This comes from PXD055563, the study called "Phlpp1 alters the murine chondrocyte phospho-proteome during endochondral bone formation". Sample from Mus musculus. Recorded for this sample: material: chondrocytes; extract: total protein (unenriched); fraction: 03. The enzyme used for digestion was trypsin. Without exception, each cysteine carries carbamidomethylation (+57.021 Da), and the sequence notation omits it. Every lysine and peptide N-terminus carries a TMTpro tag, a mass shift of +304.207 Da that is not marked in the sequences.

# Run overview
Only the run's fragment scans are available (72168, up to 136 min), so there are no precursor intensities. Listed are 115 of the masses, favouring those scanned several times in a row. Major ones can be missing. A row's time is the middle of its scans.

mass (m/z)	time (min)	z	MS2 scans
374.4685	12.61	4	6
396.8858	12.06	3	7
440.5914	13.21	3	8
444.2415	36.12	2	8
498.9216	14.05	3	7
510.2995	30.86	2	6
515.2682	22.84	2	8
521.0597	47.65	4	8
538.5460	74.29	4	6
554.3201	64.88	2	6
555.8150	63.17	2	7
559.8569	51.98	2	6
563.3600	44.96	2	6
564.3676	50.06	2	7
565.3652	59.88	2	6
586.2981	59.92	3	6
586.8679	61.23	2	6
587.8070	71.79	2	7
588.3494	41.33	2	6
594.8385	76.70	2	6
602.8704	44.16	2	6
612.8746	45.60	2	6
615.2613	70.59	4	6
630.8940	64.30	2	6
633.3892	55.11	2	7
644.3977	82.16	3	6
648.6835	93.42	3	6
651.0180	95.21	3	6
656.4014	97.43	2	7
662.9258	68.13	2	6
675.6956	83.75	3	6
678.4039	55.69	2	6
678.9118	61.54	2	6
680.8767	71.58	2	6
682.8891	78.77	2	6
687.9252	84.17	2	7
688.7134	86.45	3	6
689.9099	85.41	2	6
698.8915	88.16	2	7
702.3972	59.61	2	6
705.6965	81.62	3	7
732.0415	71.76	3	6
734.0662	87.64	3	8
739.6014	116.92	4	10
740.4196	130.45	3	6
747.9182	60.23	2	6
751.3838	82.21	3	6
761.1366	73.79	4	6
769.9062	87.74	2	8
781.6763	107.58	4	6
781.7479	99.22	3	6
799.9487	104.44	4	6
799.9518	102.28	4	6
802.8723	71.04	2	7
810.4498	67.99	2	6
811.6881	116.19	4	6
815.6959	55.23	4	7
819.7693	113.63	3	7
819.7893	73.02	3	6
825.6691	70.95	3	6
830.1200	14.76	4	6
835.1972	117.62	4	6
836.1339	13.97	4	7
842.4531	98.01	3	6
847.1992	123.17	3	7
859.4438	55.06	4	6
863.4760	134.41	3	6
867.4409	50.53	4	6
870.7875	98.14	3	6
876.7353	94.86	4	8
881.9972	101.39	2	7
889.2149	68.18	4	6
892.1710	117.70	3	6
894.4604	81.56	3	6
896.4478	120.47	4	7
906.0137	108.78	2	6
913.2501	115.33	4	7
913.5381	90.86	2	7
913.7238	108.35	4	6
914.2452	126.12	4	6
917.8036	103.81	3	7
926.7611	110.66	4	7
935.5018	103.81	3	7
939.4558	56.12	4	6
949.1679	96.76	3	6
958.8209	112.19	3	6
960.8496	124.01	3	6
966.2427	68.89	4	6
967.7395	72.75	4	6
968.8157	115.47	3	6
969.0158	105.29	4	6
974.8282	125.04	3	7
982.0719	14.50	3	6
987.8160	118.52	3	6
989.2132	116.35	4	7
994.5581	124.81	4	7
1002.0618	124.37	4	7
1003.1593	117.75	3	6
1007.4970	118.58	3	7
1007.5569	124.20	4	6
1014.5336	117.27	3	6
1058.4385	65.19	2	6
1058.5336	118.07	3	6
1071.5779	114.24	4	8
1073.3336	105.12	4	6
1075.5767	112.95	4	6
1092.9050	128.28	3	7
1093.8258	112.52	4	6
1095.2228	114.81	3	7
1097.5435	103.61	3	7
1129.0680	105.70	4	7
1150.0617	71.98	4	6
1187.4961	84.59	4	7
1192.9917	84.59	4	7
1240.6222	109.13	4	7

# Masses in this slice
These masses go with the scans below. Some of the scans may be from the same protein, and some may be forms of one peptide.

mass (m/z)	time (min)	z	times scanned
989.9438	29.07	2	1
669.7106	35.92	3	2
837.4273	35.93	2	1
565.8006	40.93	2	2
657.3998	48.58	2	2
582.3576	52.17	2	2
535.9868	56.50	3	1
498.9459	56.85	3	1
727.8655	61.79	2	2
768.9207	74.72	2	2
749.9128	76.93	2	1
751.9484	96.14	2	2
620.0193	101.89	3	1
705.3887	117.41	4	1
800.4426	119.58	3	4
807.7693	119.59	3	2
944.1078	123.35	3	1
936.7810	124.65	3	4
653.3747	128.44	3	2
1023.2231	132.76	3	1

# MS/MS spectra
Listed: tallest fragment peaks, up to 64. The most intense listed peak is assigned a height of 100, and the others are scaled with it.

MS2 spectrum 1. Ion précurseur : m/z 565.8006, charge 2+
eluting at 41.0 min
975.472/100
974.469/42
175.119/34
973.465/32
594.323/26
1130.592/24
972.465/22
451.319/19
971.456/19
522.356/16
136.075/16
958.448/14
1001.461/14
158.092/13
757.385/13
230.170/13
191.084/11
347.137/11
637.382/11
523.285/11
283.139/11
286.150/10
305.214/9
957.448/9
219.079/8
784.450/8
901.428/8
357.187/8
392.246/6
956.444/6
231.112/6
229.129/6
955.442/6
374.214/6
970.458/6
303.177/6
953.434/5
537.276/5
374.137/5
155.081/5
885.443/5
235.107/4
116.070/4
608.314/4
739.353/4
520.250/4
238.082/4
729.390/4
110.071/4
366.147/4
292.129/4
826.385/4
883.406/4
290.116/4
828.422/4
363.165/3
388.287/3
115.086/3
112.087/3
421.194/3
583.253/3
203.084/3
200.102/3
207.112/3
ID: SMAYAGAR
Est. probability: 99%
Other contenders: nothing close
What each peak is:
112.087	imm. R-NH3
136.075	imm. Y
158.092	y1-NH3+
175.119	y1+
200.102	internal-AGA
229.129	y2-NH3+
286.150	y3-NH3+
292.129	internal-YAG
303.177	y3+
305.214	whole tag
357.187	y4-NH3+
363.165	internal-AYAG
366.147	internal-MAY
374.214	y4+
392.246	b1+
520.250	y5-NH3+
523.285	b2+
537.276	y5+
594.323	b3+
608.314	y6+
729.390	a4+
739.353	y7+
757.385	b4+
828.422	b5+
885.443	b6+
1130.592	p+

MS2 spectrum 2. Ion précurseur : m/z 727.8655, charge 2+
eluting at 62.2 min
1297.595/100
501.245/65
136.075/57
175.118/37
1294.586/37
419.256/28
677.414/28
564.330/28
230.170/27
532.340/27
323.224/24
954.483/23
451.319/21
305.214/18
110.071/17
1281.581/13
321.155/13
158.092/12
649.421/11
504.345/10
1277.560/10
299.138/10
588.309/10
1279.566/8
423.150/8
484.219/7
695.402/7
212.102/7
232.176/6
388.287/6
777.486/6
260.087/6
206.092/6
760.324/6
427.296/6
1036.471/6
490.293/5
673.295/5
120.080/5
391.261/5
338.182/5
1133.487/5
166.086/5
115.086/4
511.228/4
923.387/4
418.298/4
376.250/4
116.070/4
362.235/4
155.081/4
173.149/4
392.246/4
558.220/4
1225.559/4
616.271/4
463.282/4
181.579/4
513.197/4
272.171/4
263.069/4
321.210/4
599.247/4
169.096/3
ID: NLYSGDYYR
Est. probability: 99%
Other contenders: nothing close
What each peak is:
136.075	imm. Y
158.092	y1-NH3+
175.118	y1+
260.087	internal-SGD
305.214	whole tag
321.155	y2-NH3+
338.182	y2+
391.261	a1+
419.256	b1+
423.150	internal-YSGD
484.219	y3-NH3+
501.245	y3+
504.345	a2+
532.340	b2+
599.247	y4-NH3+
616.271	y4+
673.295	y5+
695.402	b3+
760.324	y6+
923.387	y7+
954.483	b6+
1036.471	y8+

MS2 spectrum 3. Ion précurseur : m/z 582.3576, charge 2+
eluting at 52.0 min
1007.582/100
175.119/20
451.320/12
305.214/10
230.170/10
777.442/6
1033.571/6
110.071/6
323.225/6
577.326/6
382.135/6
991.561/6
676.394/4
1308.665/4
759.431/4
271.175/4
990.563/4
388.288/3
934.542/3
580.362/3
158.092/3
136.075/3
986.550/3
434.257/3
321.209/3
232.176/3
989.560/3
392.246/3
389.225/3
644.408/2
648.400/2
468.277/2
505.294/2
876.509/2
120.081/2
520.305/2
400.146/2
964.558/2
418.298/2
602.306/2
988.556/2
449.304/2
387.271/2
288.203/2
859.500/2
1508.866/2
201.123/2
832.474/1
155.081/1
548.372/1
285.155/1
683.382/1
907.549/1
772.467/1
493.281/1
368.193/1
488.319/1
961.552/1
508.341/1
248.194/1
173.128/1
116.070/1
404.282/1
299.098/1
ID: SQGVTVLR
Est. probability: 99%
Other contenders: nothing close
What each peak is:
158.092	y1-NH3+
175.119	y1+
271.175	y2-NH3+
285.155	internal-QGV
288.203	y2+
305.214	whole tag
387.271	y3+
392.246	b1+
488.319	y4+
520.305	b2+
577.326	b3+
644.408	y6+
648.400	a4+
676.394	b4+
759.431	b5-H2O+
772.467	y7+
777.442	b5+
876.509	b6+

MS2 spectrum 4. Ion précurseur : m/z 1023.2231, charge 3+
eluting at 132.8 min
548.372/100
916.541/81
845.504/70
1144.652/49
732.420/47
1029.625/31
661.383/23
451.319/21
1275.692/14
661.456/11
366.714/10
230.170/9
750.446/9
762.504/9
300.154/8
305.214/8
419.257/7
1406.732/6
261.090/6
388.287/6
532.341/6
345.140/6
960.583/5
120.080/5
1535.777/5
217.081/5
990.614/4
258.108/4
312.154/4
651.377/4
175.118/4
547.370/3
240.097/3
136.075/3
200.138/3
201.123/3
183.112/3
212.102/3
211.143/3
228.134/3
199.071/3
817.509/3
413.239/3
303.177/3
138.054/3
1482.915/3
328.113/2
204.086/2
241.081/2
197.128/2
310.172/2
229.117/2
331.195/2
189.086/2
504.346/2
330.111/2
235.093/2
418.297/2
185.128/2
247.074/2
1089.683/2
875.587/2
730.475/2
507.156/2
ID: NLEALALDMMESEQVVDLTLPK
Est. probability: 99%
Other contenders: nothing close
What each peak is:
185.128	internal-AL
189.086	internal-ES-CO
199.071	internal-ES-H2O
200.138	internal-QV-CO
201.123	internal-LD-CO
211.143	internal-LP
217.081	internal-ES
228.134	internal-QV
229.117	internal-LD
240.097	internal-EQ-H2O
247.074	internal-DM
258.108	internal-EQ
261.090	internal-ME
300.154	internal-ALD
305.214	whole tag
345.140	internal-SEQ
413.239	internal-LALD
419.257	b1+
451.319	y1+
504.346	a2+
507.156	internal-DMME
532.341	b2+
548.372	y2+
661.383	b3+
661.456	y3+
732.420	b4+
762.504	y4+
817.509	a5+
845.504	b5+
875.587	y5+
916.541	b6+
990.614	y6+
1029.625	b7+
1089.683	y7+
1144.652	b8+
1275.692	b9+
1406.732	b10+
1535.777	b11+

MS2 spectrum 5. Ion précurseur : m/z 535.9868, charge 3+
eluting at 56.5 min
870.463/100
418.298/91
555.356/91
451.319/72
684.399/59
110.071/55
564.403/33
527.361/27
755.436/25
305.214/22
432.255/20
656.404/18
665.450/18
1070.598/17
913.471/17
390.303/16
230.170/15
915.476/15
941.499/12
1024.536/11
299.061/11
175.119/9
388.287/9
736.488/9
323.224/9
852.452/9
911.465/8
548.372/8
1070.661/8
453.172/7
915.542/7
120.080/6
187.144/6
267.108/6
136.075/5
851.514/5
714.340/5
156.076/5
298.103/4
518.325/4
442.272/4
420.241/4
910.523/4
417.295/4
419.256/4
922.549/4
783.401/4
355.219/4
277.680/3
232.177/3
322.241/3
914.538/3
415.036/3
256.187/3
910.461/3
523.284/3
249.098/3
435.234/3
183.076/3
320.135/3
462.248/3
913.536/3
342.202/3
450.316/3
ID: LHEADATLK
Est. probability: 99%
Other contenders: nothing close
What each peak is:
110.071	imm. H
249.098	internal-HE-H2O
267.108	internal-HE
305.214	whole tag
390.303	a1+
418.298	b1+
451.319	y1+
453.172	internal-HEAD
462.248	b6-H2O++
527.361	a2+
555.356	b2+
564.403	y2+
656.404	a3+
665.450	y3+
684.399	b3+
736.488	y4+
755.436	b4+
851.514	y5+
852.452	b5-H2O+
870.463	b5+
922.549	y6+
941.499	b6+
1024.536	b7-H2O+

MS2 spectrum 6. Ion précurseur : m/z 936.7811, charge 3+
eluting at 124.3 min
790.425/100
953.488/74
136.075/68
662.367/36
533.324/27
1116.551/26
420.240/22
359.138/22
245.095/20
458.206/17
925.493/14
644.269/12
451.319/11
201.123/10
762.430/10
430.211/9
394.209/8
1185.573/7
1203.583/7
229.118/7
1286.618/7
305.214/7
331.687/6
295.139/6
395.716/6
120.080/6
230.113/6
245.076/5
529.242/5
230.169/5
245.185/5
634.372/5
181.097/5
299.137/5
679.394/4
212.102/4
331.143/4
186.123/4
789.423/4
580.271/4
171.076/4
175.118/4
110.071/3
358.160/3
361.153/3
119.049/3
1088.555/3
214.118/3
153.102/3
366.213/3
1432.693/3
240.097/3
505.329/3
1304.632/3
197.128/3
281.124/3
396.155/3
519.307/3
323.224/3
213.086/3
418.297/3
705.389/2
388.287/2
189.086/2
ID: DIEQYYSTQIDEM[+15.9949]PMNVADLI
Est. probability: 65%
Other contenders: DIEQYYSTQIDEMPM[+15.9949]NVADLI, probability 35%
The site of the modification is ambiguous.
What each peak is (top candidate):
136.075	imm. Y
171.076	internal-ST-H2O
186.123	internal-NV-CO
189.086	internal-ST
201.123	internal-ID-CO
212.102	internal-TQ-H2O
214.118	internal-NV
229.118	internal-ID
230.113	internal-TQ
245.076	internal-DE
245.095	internal-M[+15.9949]P
245.185	y2+
305.214	whole tag
358.160	internal-IDE
420.240	b1+
505.329	a2+
533.324	b2+
634.372	a3+
662.367	b3+
762.430	a4+
790.425	b4+
925.493	a5+
953.488	b5+
1088.555	a6+
1116.551	b6+
1185.573	b7-H2O+
1203.583	b7+
1286.618	b8-H2O+
1304.632	b8+
1432.693	b9+

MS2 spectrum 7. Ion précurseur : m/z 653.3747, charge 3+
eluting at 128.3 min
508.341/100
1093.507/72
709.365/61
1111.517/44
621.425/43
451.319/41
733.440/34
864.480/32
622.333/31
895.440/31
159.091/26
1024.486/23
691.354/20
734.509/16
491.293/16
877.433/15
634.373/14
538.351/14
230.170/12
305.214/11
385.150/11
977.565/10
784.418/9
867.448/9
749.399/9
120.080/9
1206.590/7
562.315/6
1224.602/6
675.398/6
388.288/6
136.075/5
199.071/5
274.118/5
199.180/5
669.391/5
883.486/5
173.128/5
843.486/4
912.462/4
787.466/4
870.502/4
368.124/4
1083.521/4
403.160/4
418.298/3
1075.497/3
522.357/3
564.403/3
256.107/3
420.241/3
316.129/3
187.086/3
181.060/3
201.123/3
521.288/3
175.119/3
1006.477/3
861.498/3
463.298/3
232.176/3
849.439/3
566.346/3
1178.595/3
ID: WMSWESILLGK
Est. probability: 99%
Other contenders: nothing close
What each peak is:
159.091	imm. W
173.128	internal-SI-CO
201.123	internal-SI
256.107	internal-SW-H2O
274.118	internal-SW
305.214	whole tag
316.129	internal-WE
385.150	internal-SWE-H2O
403.160	internal-SWE
451.319	y1+
463.298	a1+
491.293	b1+
508.341	y2+
621.425	y3+
622.333	b2+
691.354	b3-H2O+
709.365	b3+
734.509	y4+
867.448	a4+
877.433	b4-H2O+
895.440	b4+
1006.477	b5-H2O+
1024.486	b5+
1083.521	a6+
1093.507	b6-H2O+
1111.517	b6+
1206.590	b7-H2O+
1224.602	b7+

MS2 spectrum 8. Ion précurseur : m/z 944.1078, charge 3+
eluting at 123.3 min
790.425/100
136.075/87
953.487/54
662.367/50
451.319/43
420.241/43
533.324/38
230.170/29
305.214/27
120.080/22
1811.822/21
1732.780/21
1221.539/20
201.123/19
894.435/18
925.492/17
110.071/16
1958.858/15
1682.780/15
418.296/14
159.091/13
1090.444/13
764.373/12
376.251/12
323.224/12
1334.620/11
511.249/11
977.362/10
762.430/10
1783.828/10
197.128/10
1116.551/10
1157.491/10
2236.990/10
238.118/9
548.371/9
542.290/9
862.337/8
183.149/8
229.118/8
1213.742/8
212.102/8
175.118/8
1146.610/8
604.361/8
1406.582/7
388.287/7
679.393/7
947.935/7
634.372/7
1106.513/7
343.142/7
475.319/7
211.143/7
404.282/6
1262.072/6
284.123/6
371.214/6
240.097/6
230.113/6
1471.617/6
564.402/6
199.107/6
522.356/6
ID: DIEQYYSTQIDEM[+15.9949]PMNVADLI plus a sodium ion in place of a proton (+21.982 Da), site not determined
Est. probability: 35%
Other contenders: anything else, probability 65%
What each peak is:
136.075	imm. Y
201.123	internal-DL-CO
212.102	internal-TQ-H2O
229.118	internal-DL
230.113	internal-TQ
305.214	whole tag
343.142	internal-PMN
420.241	b1+
533.324	b2+
634.372	a3+
662.367	b3+
762.430	a4+
790.425	b4+
925.492	a5+
953.487	b5+
1116.551	b6+
1221.539	y11-CH4SO+
1334.620	y12-CH4SO+
1682.780	b11+
1783.828	a12+
1811.822	b12+
1958.858	b13+
2236.990	b16-CH4SO+

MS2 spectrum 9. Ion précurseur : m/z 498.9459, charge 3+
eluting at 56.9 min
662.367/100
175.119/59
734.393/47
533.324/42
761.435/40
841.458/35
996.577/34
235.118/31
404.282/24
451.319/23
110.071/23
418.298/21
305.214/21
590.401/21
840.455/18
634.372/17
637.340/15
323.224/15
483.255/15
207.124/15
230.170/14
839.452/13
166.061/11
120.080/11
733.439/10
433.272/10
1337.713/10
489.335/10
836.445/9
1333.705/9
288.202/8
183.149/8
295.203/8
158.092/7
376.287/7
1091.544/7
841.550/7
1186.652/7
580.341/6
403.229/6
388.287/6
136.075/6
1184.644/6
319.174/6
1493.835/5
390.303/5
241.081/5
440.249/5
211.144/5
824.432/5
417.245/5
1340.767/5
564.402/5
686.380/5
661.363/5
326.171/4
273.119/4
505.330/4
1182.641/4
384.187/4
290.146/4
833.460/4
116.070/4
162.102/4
ID: VEEVPHPLDR
Est. probability: 99%
Other contenders: nothing close
What each peak is:
110.071	imm. H
158.092	y1-NH3+
175.119	y1+
183.149	internal-PL-CO
207.124	internal-PH-CO
211.144	internal-PL
235.118	internal-PH
273.119	y2-NH3+
290.146	y2+
305.214	whole tag
319.174	y5++
326.171	internal-EVP
376.287	a1+
403.229	y3+
404.282	b1+
483.255	y4-NH3+
505.330	a2+
533.324	b2+
634.372	a3+
637.340	y5+
662.367	b3+
733.439	a4+
734.393	y6+
761.435	b4+
833.460	y7+
1091.544	y9+

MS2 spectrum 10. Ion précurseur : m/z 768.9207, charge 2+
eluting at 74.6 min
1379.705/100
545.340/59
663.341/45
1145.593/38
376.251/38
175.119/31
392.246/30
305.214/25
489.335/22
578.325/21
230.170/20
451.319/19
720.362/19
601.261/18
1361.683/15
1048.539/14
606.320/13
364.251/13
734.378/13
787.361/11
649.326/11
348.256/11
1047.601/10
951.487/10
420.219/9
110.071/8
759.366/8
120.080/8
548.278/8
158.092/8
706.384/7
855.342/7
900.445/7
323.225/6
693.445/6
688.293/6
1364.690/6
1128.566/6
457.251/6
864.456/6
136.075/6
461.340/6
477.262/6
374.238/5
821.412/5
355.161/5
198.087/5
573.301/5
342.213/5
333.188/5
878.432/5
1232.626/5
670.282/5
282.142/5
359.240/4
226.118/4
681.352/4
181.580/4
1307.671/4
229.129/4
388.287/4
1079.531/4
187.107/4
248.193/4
ID: SPPSGFDSVIAR
Est. probability: 99%
Other contenders: nothing close
What each peak is:
120.080	imm. F
158.092	y1-NH3+
175.119	y1+
229.129	y2-NH3+
282.142	internal-PPS
305.214	whole tag
342.213	y3-NH3+
359.240	y3+
364.251	a1+
392.246	b1+
545.340	y5+
573.301	y11++
601.261	internal-PPSGFD
864.456	y8+
951.487	y9+
1048.539	y10+
1079.531	b8+
1128.566	y11-NH3+
1145.593	y11+

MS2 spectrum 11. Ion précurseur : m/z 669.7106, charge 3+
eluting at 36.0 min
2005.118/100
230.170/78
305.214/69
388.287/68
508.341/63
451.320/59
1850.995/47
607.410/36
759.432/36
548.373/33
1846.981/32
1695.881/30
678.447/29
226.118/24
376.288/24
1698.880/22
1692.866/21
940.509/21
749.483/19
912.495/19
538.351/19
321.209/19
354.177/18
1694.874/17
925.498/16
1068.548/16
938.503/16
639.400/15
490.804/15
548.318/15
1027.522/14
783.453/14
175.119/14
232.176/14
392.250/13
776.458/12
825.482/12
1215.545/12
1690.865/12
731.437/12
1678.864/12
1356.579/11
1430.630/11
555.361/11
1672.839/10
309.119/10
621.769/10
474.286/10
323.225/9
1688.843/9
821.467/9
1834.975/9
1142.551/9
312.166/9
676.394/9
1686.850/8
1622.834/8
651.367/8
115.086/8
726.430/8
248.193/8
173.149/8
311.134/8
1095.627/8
ID: KQDDEGSTSK
Est. probability: 90%
Other contenders: nothing close
What each peak is:
305.214	whole tag
451.320	y1+
490.804	b3++
538.351	y2+
548.318	b4++
639.400	y3+
726.430	y4+
783.453	y5+
912.495	y6+
1027.522	y7+
1095.627	b4+
1142.551	y8+

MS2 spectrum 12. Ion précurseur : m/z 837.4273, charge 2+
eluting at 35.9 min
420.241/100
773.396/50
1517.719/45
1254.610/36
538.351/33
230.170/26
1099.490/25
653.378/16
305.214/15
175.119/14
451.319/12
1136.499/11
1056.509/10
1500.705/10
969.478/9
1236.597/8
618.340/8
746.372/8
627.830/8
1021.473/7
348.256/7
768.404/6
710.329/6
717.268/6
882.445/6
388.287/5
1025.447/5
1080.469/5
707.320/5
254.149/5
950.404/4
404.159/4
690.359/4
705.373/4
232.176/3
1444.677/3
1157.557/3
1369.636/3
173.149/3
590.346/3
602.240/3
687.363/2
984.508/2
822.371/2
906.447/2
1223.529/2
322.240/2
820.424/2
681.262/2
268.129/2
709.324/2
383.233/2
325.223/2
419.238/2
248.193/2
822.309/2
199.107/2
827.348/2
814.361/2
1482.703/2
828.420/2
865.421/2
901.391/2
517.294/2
ID: DPTSSNDDSK
Est. probability: 99%
Other contenders: nothing close
What each peak is:
199.107	internal-PT
305.214	whole tag
420.241	b1+
451.319	y1+
517.294	b2+
538.351	y2+
590.346	a3+
602.240	internal-PTSSND
618.340	b3+
653.378	y3+
687.363	b4-H2O+
705.373	b4+
768.404	y4+
828.420	p-H2O++
865.421	y5-NH3+
882.445	y5+
906.447	b6+
969.478	y6+
1021.473	b7+
1056.509	y7+
1136.499	b8+
1157.557	y8+
1223.529	b9+
1236.597	y9-H2O+
1254.610	y9+

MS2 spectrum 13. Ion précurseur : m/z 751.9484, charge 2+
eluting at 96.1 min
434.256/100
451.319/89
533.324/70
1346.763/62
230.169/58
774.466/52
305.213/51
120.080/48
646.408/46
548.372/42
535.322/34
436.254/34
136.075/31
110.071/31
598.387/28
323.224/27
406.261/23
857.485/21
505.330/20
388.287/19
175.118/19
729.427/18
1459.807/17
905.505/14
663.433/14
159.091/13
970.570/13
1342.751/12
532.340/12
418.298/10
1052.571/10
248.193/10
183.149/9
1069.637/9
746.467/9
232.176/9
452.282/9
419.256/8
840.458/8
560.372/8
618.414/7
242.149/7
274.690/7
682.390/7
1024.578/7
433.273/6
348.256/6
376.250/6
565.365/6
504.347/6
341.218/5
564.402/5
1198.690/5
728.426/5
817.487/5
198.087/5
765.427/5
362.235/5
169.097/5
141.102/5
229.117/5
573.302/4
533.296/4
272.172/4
ID: EVIQMFK
Est. probability: 99%
Other contenders: nothing close
What each peak is:
120.080	imm. F
242.149	internal-IQ
305.213	whole tag
341.218	internal-VIQ
406.261	a1+
434.256	b1+
451.319	y1+
505.330	a2+
533.324	b2+
535.322	y6++
598.387	y2+
618.414	a3+
646.408	b3+
729.427	y3+
746.467	a4+
774.466	b4+
840.458	y4-NH3+
857.485	y4+
905.505	b5+
970.570	y5+
1024.578	a6+
1052.571	b6+
1069.637	y6+

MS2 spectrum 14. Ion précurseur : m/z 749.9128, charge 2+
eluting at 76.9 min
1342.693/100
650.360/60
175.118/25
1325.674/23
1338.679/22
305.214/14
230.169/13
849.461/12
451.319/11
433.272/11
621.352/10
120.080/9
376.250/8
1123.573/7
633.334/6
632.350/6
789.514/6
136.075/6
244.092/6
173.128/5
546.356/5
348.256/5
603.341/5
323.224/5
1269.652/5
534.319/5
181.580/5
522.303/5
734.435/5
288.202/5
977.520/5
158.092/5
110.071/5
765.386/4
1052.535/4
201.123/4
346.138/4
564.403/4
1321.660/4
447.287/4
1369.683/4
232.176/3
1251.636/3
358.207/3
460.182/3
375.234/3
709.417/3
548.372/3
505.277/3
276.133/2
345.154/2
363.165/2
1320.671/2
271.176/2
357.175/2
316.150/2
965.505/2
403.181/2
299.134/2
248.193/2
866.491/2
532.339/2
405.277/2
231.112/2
ID: AASSIDQFSIR
Est. probability: 99%
Other contenders: nothing close
What each peak is:
120.080	imm. F
158.092	y1-NH3+
173.128	internal-SI-CO
175.118	y1+
201.123	internal-SI
244.092	internal-DQ
271.176	y2-NH3+
276.133	internal-QF
288.202	y2+
305.214	whole tag
316.150	internal-SID
345.154	internal-QFS-H2O
348.256	a1+
357.175	internal-IDQ
358.207	y3-NH3+
363.165	internal-QFS
375.234	y3+
376.250	b1+
403.181	internal-SSID
447.287	b2+
505.277	y4-NH3+
522.303	y4+
534.319	b3+
603.341	b4-H2O+
621.352	b4+
632.350	y5-H2O+
633.334	y5-NH3+
650.360	y5+
734.435	b5+
765.386	y6+
849.461	b6+
965.505	y8+
977.520	b7+
1052.535	y9+
1123.573	y10+

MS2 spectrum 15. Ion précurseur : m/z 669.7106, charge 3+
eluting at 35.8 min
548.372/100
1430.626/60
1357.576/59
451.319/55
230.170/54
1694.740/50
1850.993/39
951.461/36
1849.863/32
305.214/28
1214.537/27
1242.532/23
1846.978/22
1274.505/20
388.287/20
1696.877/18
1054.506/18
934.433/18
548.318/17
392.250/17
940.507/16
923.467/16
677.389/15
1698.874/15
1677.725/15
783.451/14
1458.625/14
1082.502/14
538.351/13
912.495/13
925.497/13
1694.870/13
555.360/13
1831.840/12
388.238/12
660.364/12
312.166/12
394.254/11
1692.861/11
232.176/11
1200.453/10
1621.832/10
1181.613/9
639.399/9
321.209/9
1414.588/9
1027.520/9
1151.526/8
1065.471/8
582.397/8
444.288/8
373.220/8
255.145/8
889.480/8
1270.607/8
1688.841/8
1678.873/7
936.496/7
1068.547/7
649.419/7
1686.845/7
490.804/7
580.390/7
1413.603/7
Same precursor as scan 11 and at about the same time. Shared peaks include that scan's b3++, b4++, y1+, y2+, y3+, y5+, y6+ and y7+.
ID: KQDDEGSTSK
Est. probability: 90%
Other contenders: nothing close
What each peak is:
305.214	whole tag
451.319	y1+
490.804	b3++
538.351	y2+
548.318	b4++
639.399	y3+
783.451	y5+
912.495	y6+
1027.520	y7+
1270.607	y9+
Probable co-eluting peptide: RSECNMCNTPK (3+, m/z 669.00): y2+ 548.372, y3+ 649.419, b3+ 677.389, b5+ 951.461, b6+ 1082.502, b7+ 1242.532

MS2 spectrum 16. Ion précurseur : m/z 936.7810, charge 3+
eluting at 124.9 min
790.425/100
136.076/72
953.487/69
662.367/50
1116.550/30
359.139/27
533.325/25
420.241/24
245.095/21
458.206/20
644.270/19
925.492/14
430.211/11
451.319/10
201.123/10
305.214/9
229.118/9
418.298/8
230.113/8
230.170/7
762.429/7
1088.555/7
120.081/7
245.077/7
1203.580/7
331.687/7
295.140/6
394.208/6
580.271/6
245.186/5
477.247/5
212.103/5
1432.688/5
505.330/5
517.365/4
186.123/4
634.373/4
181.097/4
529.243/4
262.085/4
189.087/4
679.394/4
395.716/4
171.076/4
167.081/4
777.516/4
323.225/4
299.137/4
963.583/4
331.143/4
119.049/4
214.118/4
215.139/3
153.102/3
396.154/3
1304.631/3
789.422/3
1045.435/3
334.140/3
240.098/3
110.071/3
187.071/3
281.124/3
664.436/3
ID: DIEQYYSTQIDEM[+15.9949]PMNVADLI
Est. probability: 65%
Other contenders: DIEQYYSTQIDEMPM[+15.9949]NVADLI, probability 35%
The site of the modification is ambiguous.
What each peak is (top candidate):
136.076	imm. Y
171.076	internal-ST-H2O
186.123	internal-NV-CO
187.071	internal-AD
189.087	internal-ST
201.123	internal-ID-CO
212.103	internal-TQ-H2O
214.118	internal-NV
229.118	internal-ID
230.113	internal-TQ
245.077	internal-DE
245.095	internal-M[+15.9949]P
245.186	y2+
305.214	whole tag
420.241	b1+
505.330	a2+
533.325	b2+
634.373	a3+
662.367	b3+
762.429	a4+
790.425	b4+
925.492	a5+
953.487	b5+
1088.555	a6+
1116.550	b6+
1203.580	b7+
1304.631	b8+
1432.688	b9+

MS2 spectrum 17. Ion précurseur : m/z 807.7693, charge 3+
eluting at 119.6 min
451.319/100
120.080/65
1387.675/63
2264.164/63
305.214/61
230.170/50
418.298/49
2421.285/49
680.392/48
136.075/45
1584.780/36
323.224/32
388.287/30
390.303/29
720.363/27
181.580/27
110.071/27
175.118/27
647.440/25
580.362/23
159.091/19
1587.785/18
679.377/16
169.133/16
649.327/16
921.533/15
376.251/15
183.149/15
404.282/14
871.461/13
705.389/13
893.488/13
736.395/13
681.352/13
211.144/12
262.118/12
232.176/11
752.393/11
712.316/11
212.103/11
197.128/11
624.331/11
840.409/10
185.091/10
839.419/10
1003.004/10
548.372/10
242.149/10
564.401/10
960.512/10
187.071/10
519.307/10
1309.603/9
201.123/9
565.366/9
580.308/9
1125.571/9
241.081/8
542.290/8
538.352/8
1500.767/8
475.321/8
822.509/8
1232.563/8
ID: IFDLQLPNFNPSEEK and a sodium ion in place of a proton (+21.982 Da), position not fixed by the fragments
Est. probability: 90%
Other contenders: nothing close
What each peak is:
120.080	imm. F
305.214	whole tag
390.303	a1+
418.298	b1+
451.319	y1+
565.366	b2+
580.362	y2+
680.392	b3+
871.461	y12++
921.533	b5+
1387.675	y9+
1500.767	y10+
2421.285	p+

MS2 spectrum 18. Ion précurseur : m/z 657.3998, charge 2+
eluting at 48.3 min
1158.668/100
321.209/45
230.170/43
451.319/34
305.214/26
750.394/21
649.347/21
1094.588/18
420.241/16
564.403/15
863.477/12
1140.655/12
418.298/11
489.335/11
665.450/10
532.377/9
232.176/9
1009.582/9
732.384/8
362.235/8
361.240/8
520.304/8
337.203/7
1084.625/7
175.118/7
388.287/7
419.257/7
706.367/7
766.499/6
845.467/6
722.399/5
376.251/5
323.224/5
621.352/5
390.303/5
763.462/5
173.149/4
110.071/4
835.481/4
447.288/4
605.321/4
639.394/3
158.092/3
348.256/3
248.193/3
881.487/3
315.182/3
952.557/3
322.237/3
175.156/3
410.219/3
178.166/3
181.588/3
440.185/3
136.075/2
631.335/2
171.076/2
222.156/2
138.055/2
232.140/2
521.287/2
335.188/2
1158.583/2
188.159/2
ID: GGETTLK
Est. probability: 99%
Other contenders: nothing close
What each peak is:
305.214	whole tag
362.235	b1+
419.257	b2+
451.319	y1+
520.304	a3+
564.403	y2+
621.352	a4+
631.335	b4-H2O+
649.347	b4+
665.450	y3+
722.399	a5+
732.384	b5-H2O+
750.394	b5+
766.499	y4+
835.481	a6+
845.467	b6-H2O+
863.477	b6+
952.557	y6+

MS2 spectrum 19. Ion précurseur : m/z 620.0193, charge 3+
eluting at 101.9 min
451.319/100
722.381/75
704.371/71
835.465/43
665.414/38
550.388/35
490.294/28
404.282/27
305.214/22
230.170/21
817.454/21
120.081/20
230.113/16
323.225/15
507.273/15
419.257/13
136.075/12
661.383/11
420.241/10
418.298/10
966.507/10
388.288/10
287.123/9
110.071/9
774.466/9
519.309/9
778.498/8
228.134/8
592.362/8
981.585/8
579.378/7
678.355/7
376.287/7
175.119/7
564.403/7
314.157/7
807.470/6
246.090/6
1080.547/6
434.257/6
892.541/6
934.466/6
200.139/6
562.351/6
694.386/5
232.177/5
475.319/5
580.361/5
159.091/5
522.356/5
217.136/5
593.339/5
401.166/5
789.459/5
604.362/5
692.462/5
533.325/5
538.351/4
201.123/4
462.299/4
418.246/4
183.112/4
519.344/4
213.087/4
ID: NAMTLMNLDVK
Est. probability: 99%
Other contenders: nothing close
What each peak is:
200.139	internal-NL-CO
228.134	internal-NL
246.090	internal-MN
305.214	whole tag
419.257	b1+
451.319	y1+
462.299	a2+
490.294	b2+
550.388	y2+
593.339	a3+
665.414	y3+
694.386	a4+
704.371	b4-H2O+
722.381	b4+
778.498	y4+
807.470	a5+
817.454	b5-H2O+
835.465	b5+
892.541	y5+
966.507	b6+
1080.547	b7+

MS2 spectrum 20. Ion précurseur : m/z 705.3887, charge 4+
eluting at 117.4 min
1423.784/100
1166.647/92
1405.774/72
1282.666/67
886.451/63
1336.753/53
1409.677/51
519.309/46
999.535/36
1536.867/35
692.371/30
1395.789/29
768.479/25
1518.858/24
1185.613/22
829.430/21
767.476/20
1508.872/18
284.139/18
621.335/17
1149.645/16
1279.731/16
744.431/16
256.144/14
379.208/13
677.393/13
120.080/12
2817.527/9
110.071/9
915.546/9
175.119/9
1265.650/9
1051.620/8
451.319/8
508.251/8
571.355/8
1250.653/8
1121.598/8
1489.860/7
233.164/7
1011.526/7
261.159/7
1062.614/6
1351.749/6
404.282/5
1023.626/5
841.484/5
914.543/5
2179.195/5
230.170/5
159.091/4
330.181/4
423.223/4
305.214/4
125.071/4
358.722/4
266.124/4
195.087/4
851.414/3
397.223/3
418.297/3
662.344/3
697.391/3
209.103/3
ID: RPGEPPLDLGSIPWLGHALEFGR
Est. probability: 99%
Other contenders: nothing close
What each peak is:
110.071	imm. H
120.080	imm. F
159.091	imm. W
175.119	y1+
195.087	internal-GH
209.103	internal-HA
256.144	internal-PW-CO
266.124	internal-GHA
284.139	internal-PW
305.214	whole tag
379.208	y3+
397.223	internal-IPW
423.223	internal-PPLD
508.251	y4+
621.335	y5+
662.344	internal-PWLGHA
692.371	y6+
744.431	b4+
829.430	y7+
841.484	b5+
886.451	y8+
999.535	y9+
1023.626	a7+
1051.620	b7+
1166.647	b8+
1185.613	y10+
1265.650	y11-NH3+
1279.731	b9+
1282.666	y11+
1336.753	b10+
1395.789	a11+
1405.774	b11-H2O+
1423.784	b11+
1508.872	a12+
1518.858	b12-H2O+
1536.867	b12+

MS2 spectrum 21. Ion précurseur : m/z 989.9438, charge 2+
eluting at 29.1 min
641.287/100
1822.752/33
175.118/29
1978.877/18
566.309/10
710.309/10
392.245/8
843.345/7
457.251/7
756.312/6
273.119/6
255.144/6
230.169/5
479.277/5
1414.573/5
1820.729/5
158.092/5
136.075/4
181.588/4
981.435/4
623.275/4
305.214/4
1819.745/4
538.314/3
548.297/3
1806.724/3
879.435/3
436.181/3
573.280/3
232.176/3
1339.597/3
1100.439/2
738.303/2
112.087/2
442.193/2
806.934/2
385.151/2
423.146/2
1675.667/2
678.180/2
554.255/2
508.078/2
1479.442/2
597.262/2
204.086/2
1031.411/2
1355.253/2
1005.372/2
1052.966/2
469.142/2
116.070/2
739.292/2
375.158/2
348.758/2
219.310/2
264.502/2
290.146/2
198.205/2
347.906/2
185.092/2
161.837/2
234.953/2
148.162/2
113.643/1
ID: SSSPSEQESN[+0.9840]STYDR
Est. probability: 99%
Other contenders: nothing close
What each peak is:
112.087	imm. R-NH3
136.075	imm. Y
158.092	y1-NH3+
175.118	y1+
185.092	internal-SP
273.119	y2-NH3+
290.146	y2+
305.214	whole tag
392.245	b1+
436.181	y3-NH3+
442.193	internal-PSEQ
479.277	b2+
538.314	a3+
548.297	b3-H2O+
554.255	y4+
566.309	b3+
623.275	y5-H2O+
641.287	y5+
738.303	y6-H2O+
739.292	y6-NH3+
756.312	y6+
843.345	y7+
879.435	b6+
981.435	p-NH3++
1100.439	y9+
1978.877	p+

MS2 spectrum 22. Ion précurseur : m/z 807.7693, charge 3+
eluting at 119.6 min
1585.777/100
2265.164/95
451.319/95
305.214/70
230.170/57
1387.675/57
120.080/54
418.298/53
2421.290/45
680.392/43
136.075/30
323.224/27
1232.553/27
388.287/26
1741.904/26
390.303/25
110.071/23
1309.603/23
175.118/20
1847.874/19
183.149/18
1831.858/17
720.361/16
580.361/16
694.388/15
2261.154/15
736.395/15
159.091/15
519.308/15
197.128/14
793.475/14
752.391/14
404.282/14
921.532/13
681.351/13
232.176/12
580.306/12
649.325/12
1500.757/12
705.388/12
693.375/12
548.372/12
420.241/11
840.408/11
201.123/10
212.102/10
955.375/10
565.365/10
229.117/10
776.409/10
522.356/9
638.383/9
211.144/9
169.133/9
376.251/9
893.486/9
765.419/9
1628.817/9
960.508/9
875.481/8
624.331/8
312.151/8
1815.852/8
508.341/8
Same precursor as scan 17 and at about the same time. The peaks in common include that scan's b1+, b2+, b3+, b5+, y1+, y2+, y9+ and y10+.
ID: IFDLQLPNFNPSEEK with a sodium ion in place of a proton (+21.982 Da); the site is not settled
Est. probability: 90%
Other contenders: nothing close
What each peak is:
120.080	imm. F
305.214	whole tag
390.303	a1+
418.298	b1+
451.319	y1+
565.365	b2+
580.361	y2+
680.392	b3+
793.475	b4+
921.532	b5+
1387.675	y9+
1500.757	y10+
1628.817	y11+
1741.904	y12+
2421.290	p+

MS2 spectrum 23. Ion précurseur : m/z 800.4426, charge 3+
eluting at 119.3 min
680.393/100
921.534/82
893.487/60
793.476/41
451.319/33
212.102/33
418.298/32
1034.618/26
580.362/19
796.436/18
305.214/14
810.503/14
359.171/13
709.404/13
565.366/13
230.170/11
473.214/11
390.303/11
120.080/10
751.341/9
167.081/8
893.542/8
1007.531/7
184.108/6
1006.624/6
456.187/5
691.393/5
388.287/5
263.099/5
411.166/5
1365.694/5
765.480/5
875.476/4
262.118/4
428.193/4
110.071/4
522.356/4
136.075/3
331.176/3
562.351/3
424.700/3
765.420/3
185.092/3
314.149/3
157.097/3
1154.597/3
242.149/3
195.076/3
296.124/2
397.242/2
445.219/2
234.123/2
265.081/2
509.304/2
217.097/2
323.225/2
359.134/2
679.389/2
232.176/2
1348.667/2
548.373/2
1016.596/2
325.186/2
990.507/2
Compared with scan 17, this peptide measures about 21.98 Da lighter. Shared peaks include that scan's b1+, b2+, b3+, b5+, y1+ and y2+. Moved by the same mass: scan 17's y9+ to 1365.694.
ID: IFDLQLPNFNPSEEK
Est. probability: 99%
Other contenders: nothing close
What each peak is:
120.080	imm. F
157.097	internal-PS-CO
167.081	internal-PS-H2O
184.108	internal-PN-CO
185.092	internal-PS
212.102	internal-PN
234.123	internal-NF-CO
242.149	internal-LQ
262.118	internal-NF
305.214	whole tag
325.186	internal-LPN
359.171	internal-PNF
390.303	a1+
418.298	b1+
451.319	y1+
473.214	internal-PNFN
562.351	y2-H2O+
565.366	b2+
580.362	y2+
680.393	b3+
691.393	y3-H2O+
709.404	y3+
765.480	a4+
793.476	b4+
796.436	y4+
875.476	y5-H2O+
893.487	y5+
893.542	a5+
921.534	b5+
990.507	y6-NH3+
1006.624	a6+
1007.531	y6+
1034.618	b6+
1154.597	y7+
1348.667	y9-NH3+
1365.694	y9+

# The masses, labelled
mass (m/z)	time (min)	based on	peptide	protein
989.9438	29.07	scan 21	SSSPSEQESN[+0.9840]STYDR	Ddr2
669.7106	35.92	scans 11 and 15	KQDDEGSTSK	Xrcc6
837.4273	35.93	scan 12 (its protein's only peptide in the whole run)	DPTSSNDDSK	Cnot2 (rests on one peptide)
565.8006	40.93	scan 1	SMAYAGAR	Mdh2
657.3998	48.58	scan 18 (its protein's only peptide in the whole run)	GGETTLK	Ndrg2 (rests on one peptide)
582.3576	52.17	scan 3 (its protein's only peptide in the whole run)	SQGVTVLR	Amacr (rests on one peptide)
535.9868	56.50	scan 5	LHEADATLK	Golga5
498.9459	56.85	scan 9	VEEVPHPLDR	Parp3
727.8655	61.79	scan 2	NLYSGDYYR	Ddr2
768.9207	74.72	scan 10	SPPSGFDSVIAR	Parp3
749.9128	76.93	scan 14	AASSIDQFSIR	Golga5
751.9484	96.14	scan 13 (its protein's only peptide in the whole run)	EVIQMFK	Glb1 (rests on one peptide)
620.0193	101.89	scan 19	NAMTLMNLDVK	Parp3
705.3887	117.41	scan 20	RPGEPPLDLGSIPWLGHALEFGR	Ptgis
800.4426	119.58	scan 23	IFDLQLPNFNPSEEK	Ptgis
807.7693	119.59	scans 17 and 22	IFDLQLPNFNPSEEK + a sodium ion in place of a proton (+21.982 Da) (site open)	Ptgis
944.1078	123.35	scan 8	DIEQYYSTQIDEM[+15.9949]PMNVADLI, carrying a sodium ion in place of a proton (+21.982 Da) at an undetermined site (only a guess)	Eif4a3, if the peptide is right
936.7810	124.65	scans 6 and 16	DIEQYYSTQIDEM[+15.9949]PMNVADLI (site uncertain)	Eif4a3
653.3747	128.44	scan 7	WMSWESILLGK	Ddr2
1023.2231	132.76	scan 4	NLEALALDMMESEQVVDLTLPK	Xrcc6

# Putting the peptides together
- Scans 2, 7 and 21: 3 peptides of Discoidin domain-containing receptor 2 (Ddr2, Q62371). These scans cover residues 459-473, 733-741 and 752-762 of its 854 residues.
- Scans 4, 11 and 15: 2 peptides of X-ray repair cross-complementing protein 6 (Xrcc6, P23475). These scans cover residues 487-508 and 542-551 of its 608 residues.
- Scans 5 and 14: 2 peptides of Golgin subfamily A member 5 (Golga5, Q9QYE6). These scans cover residues 352-360 and 674-684 of its 729 residues.
- Scans 9, 10 and 19: 3 peptides of Protein mono-ADP-ribosyltransferase PARP3 (Parp3, Q3ULW8). These scans cover residues 203-213, 308-317 and 461-472 of its 533 residues.
- Scans 17, 20, 22 and 23: 2 peptides of Prostacyclin synthase (Ptgis, O35074). These scans cover residues 27-49 and 108-122 of its 501 residues.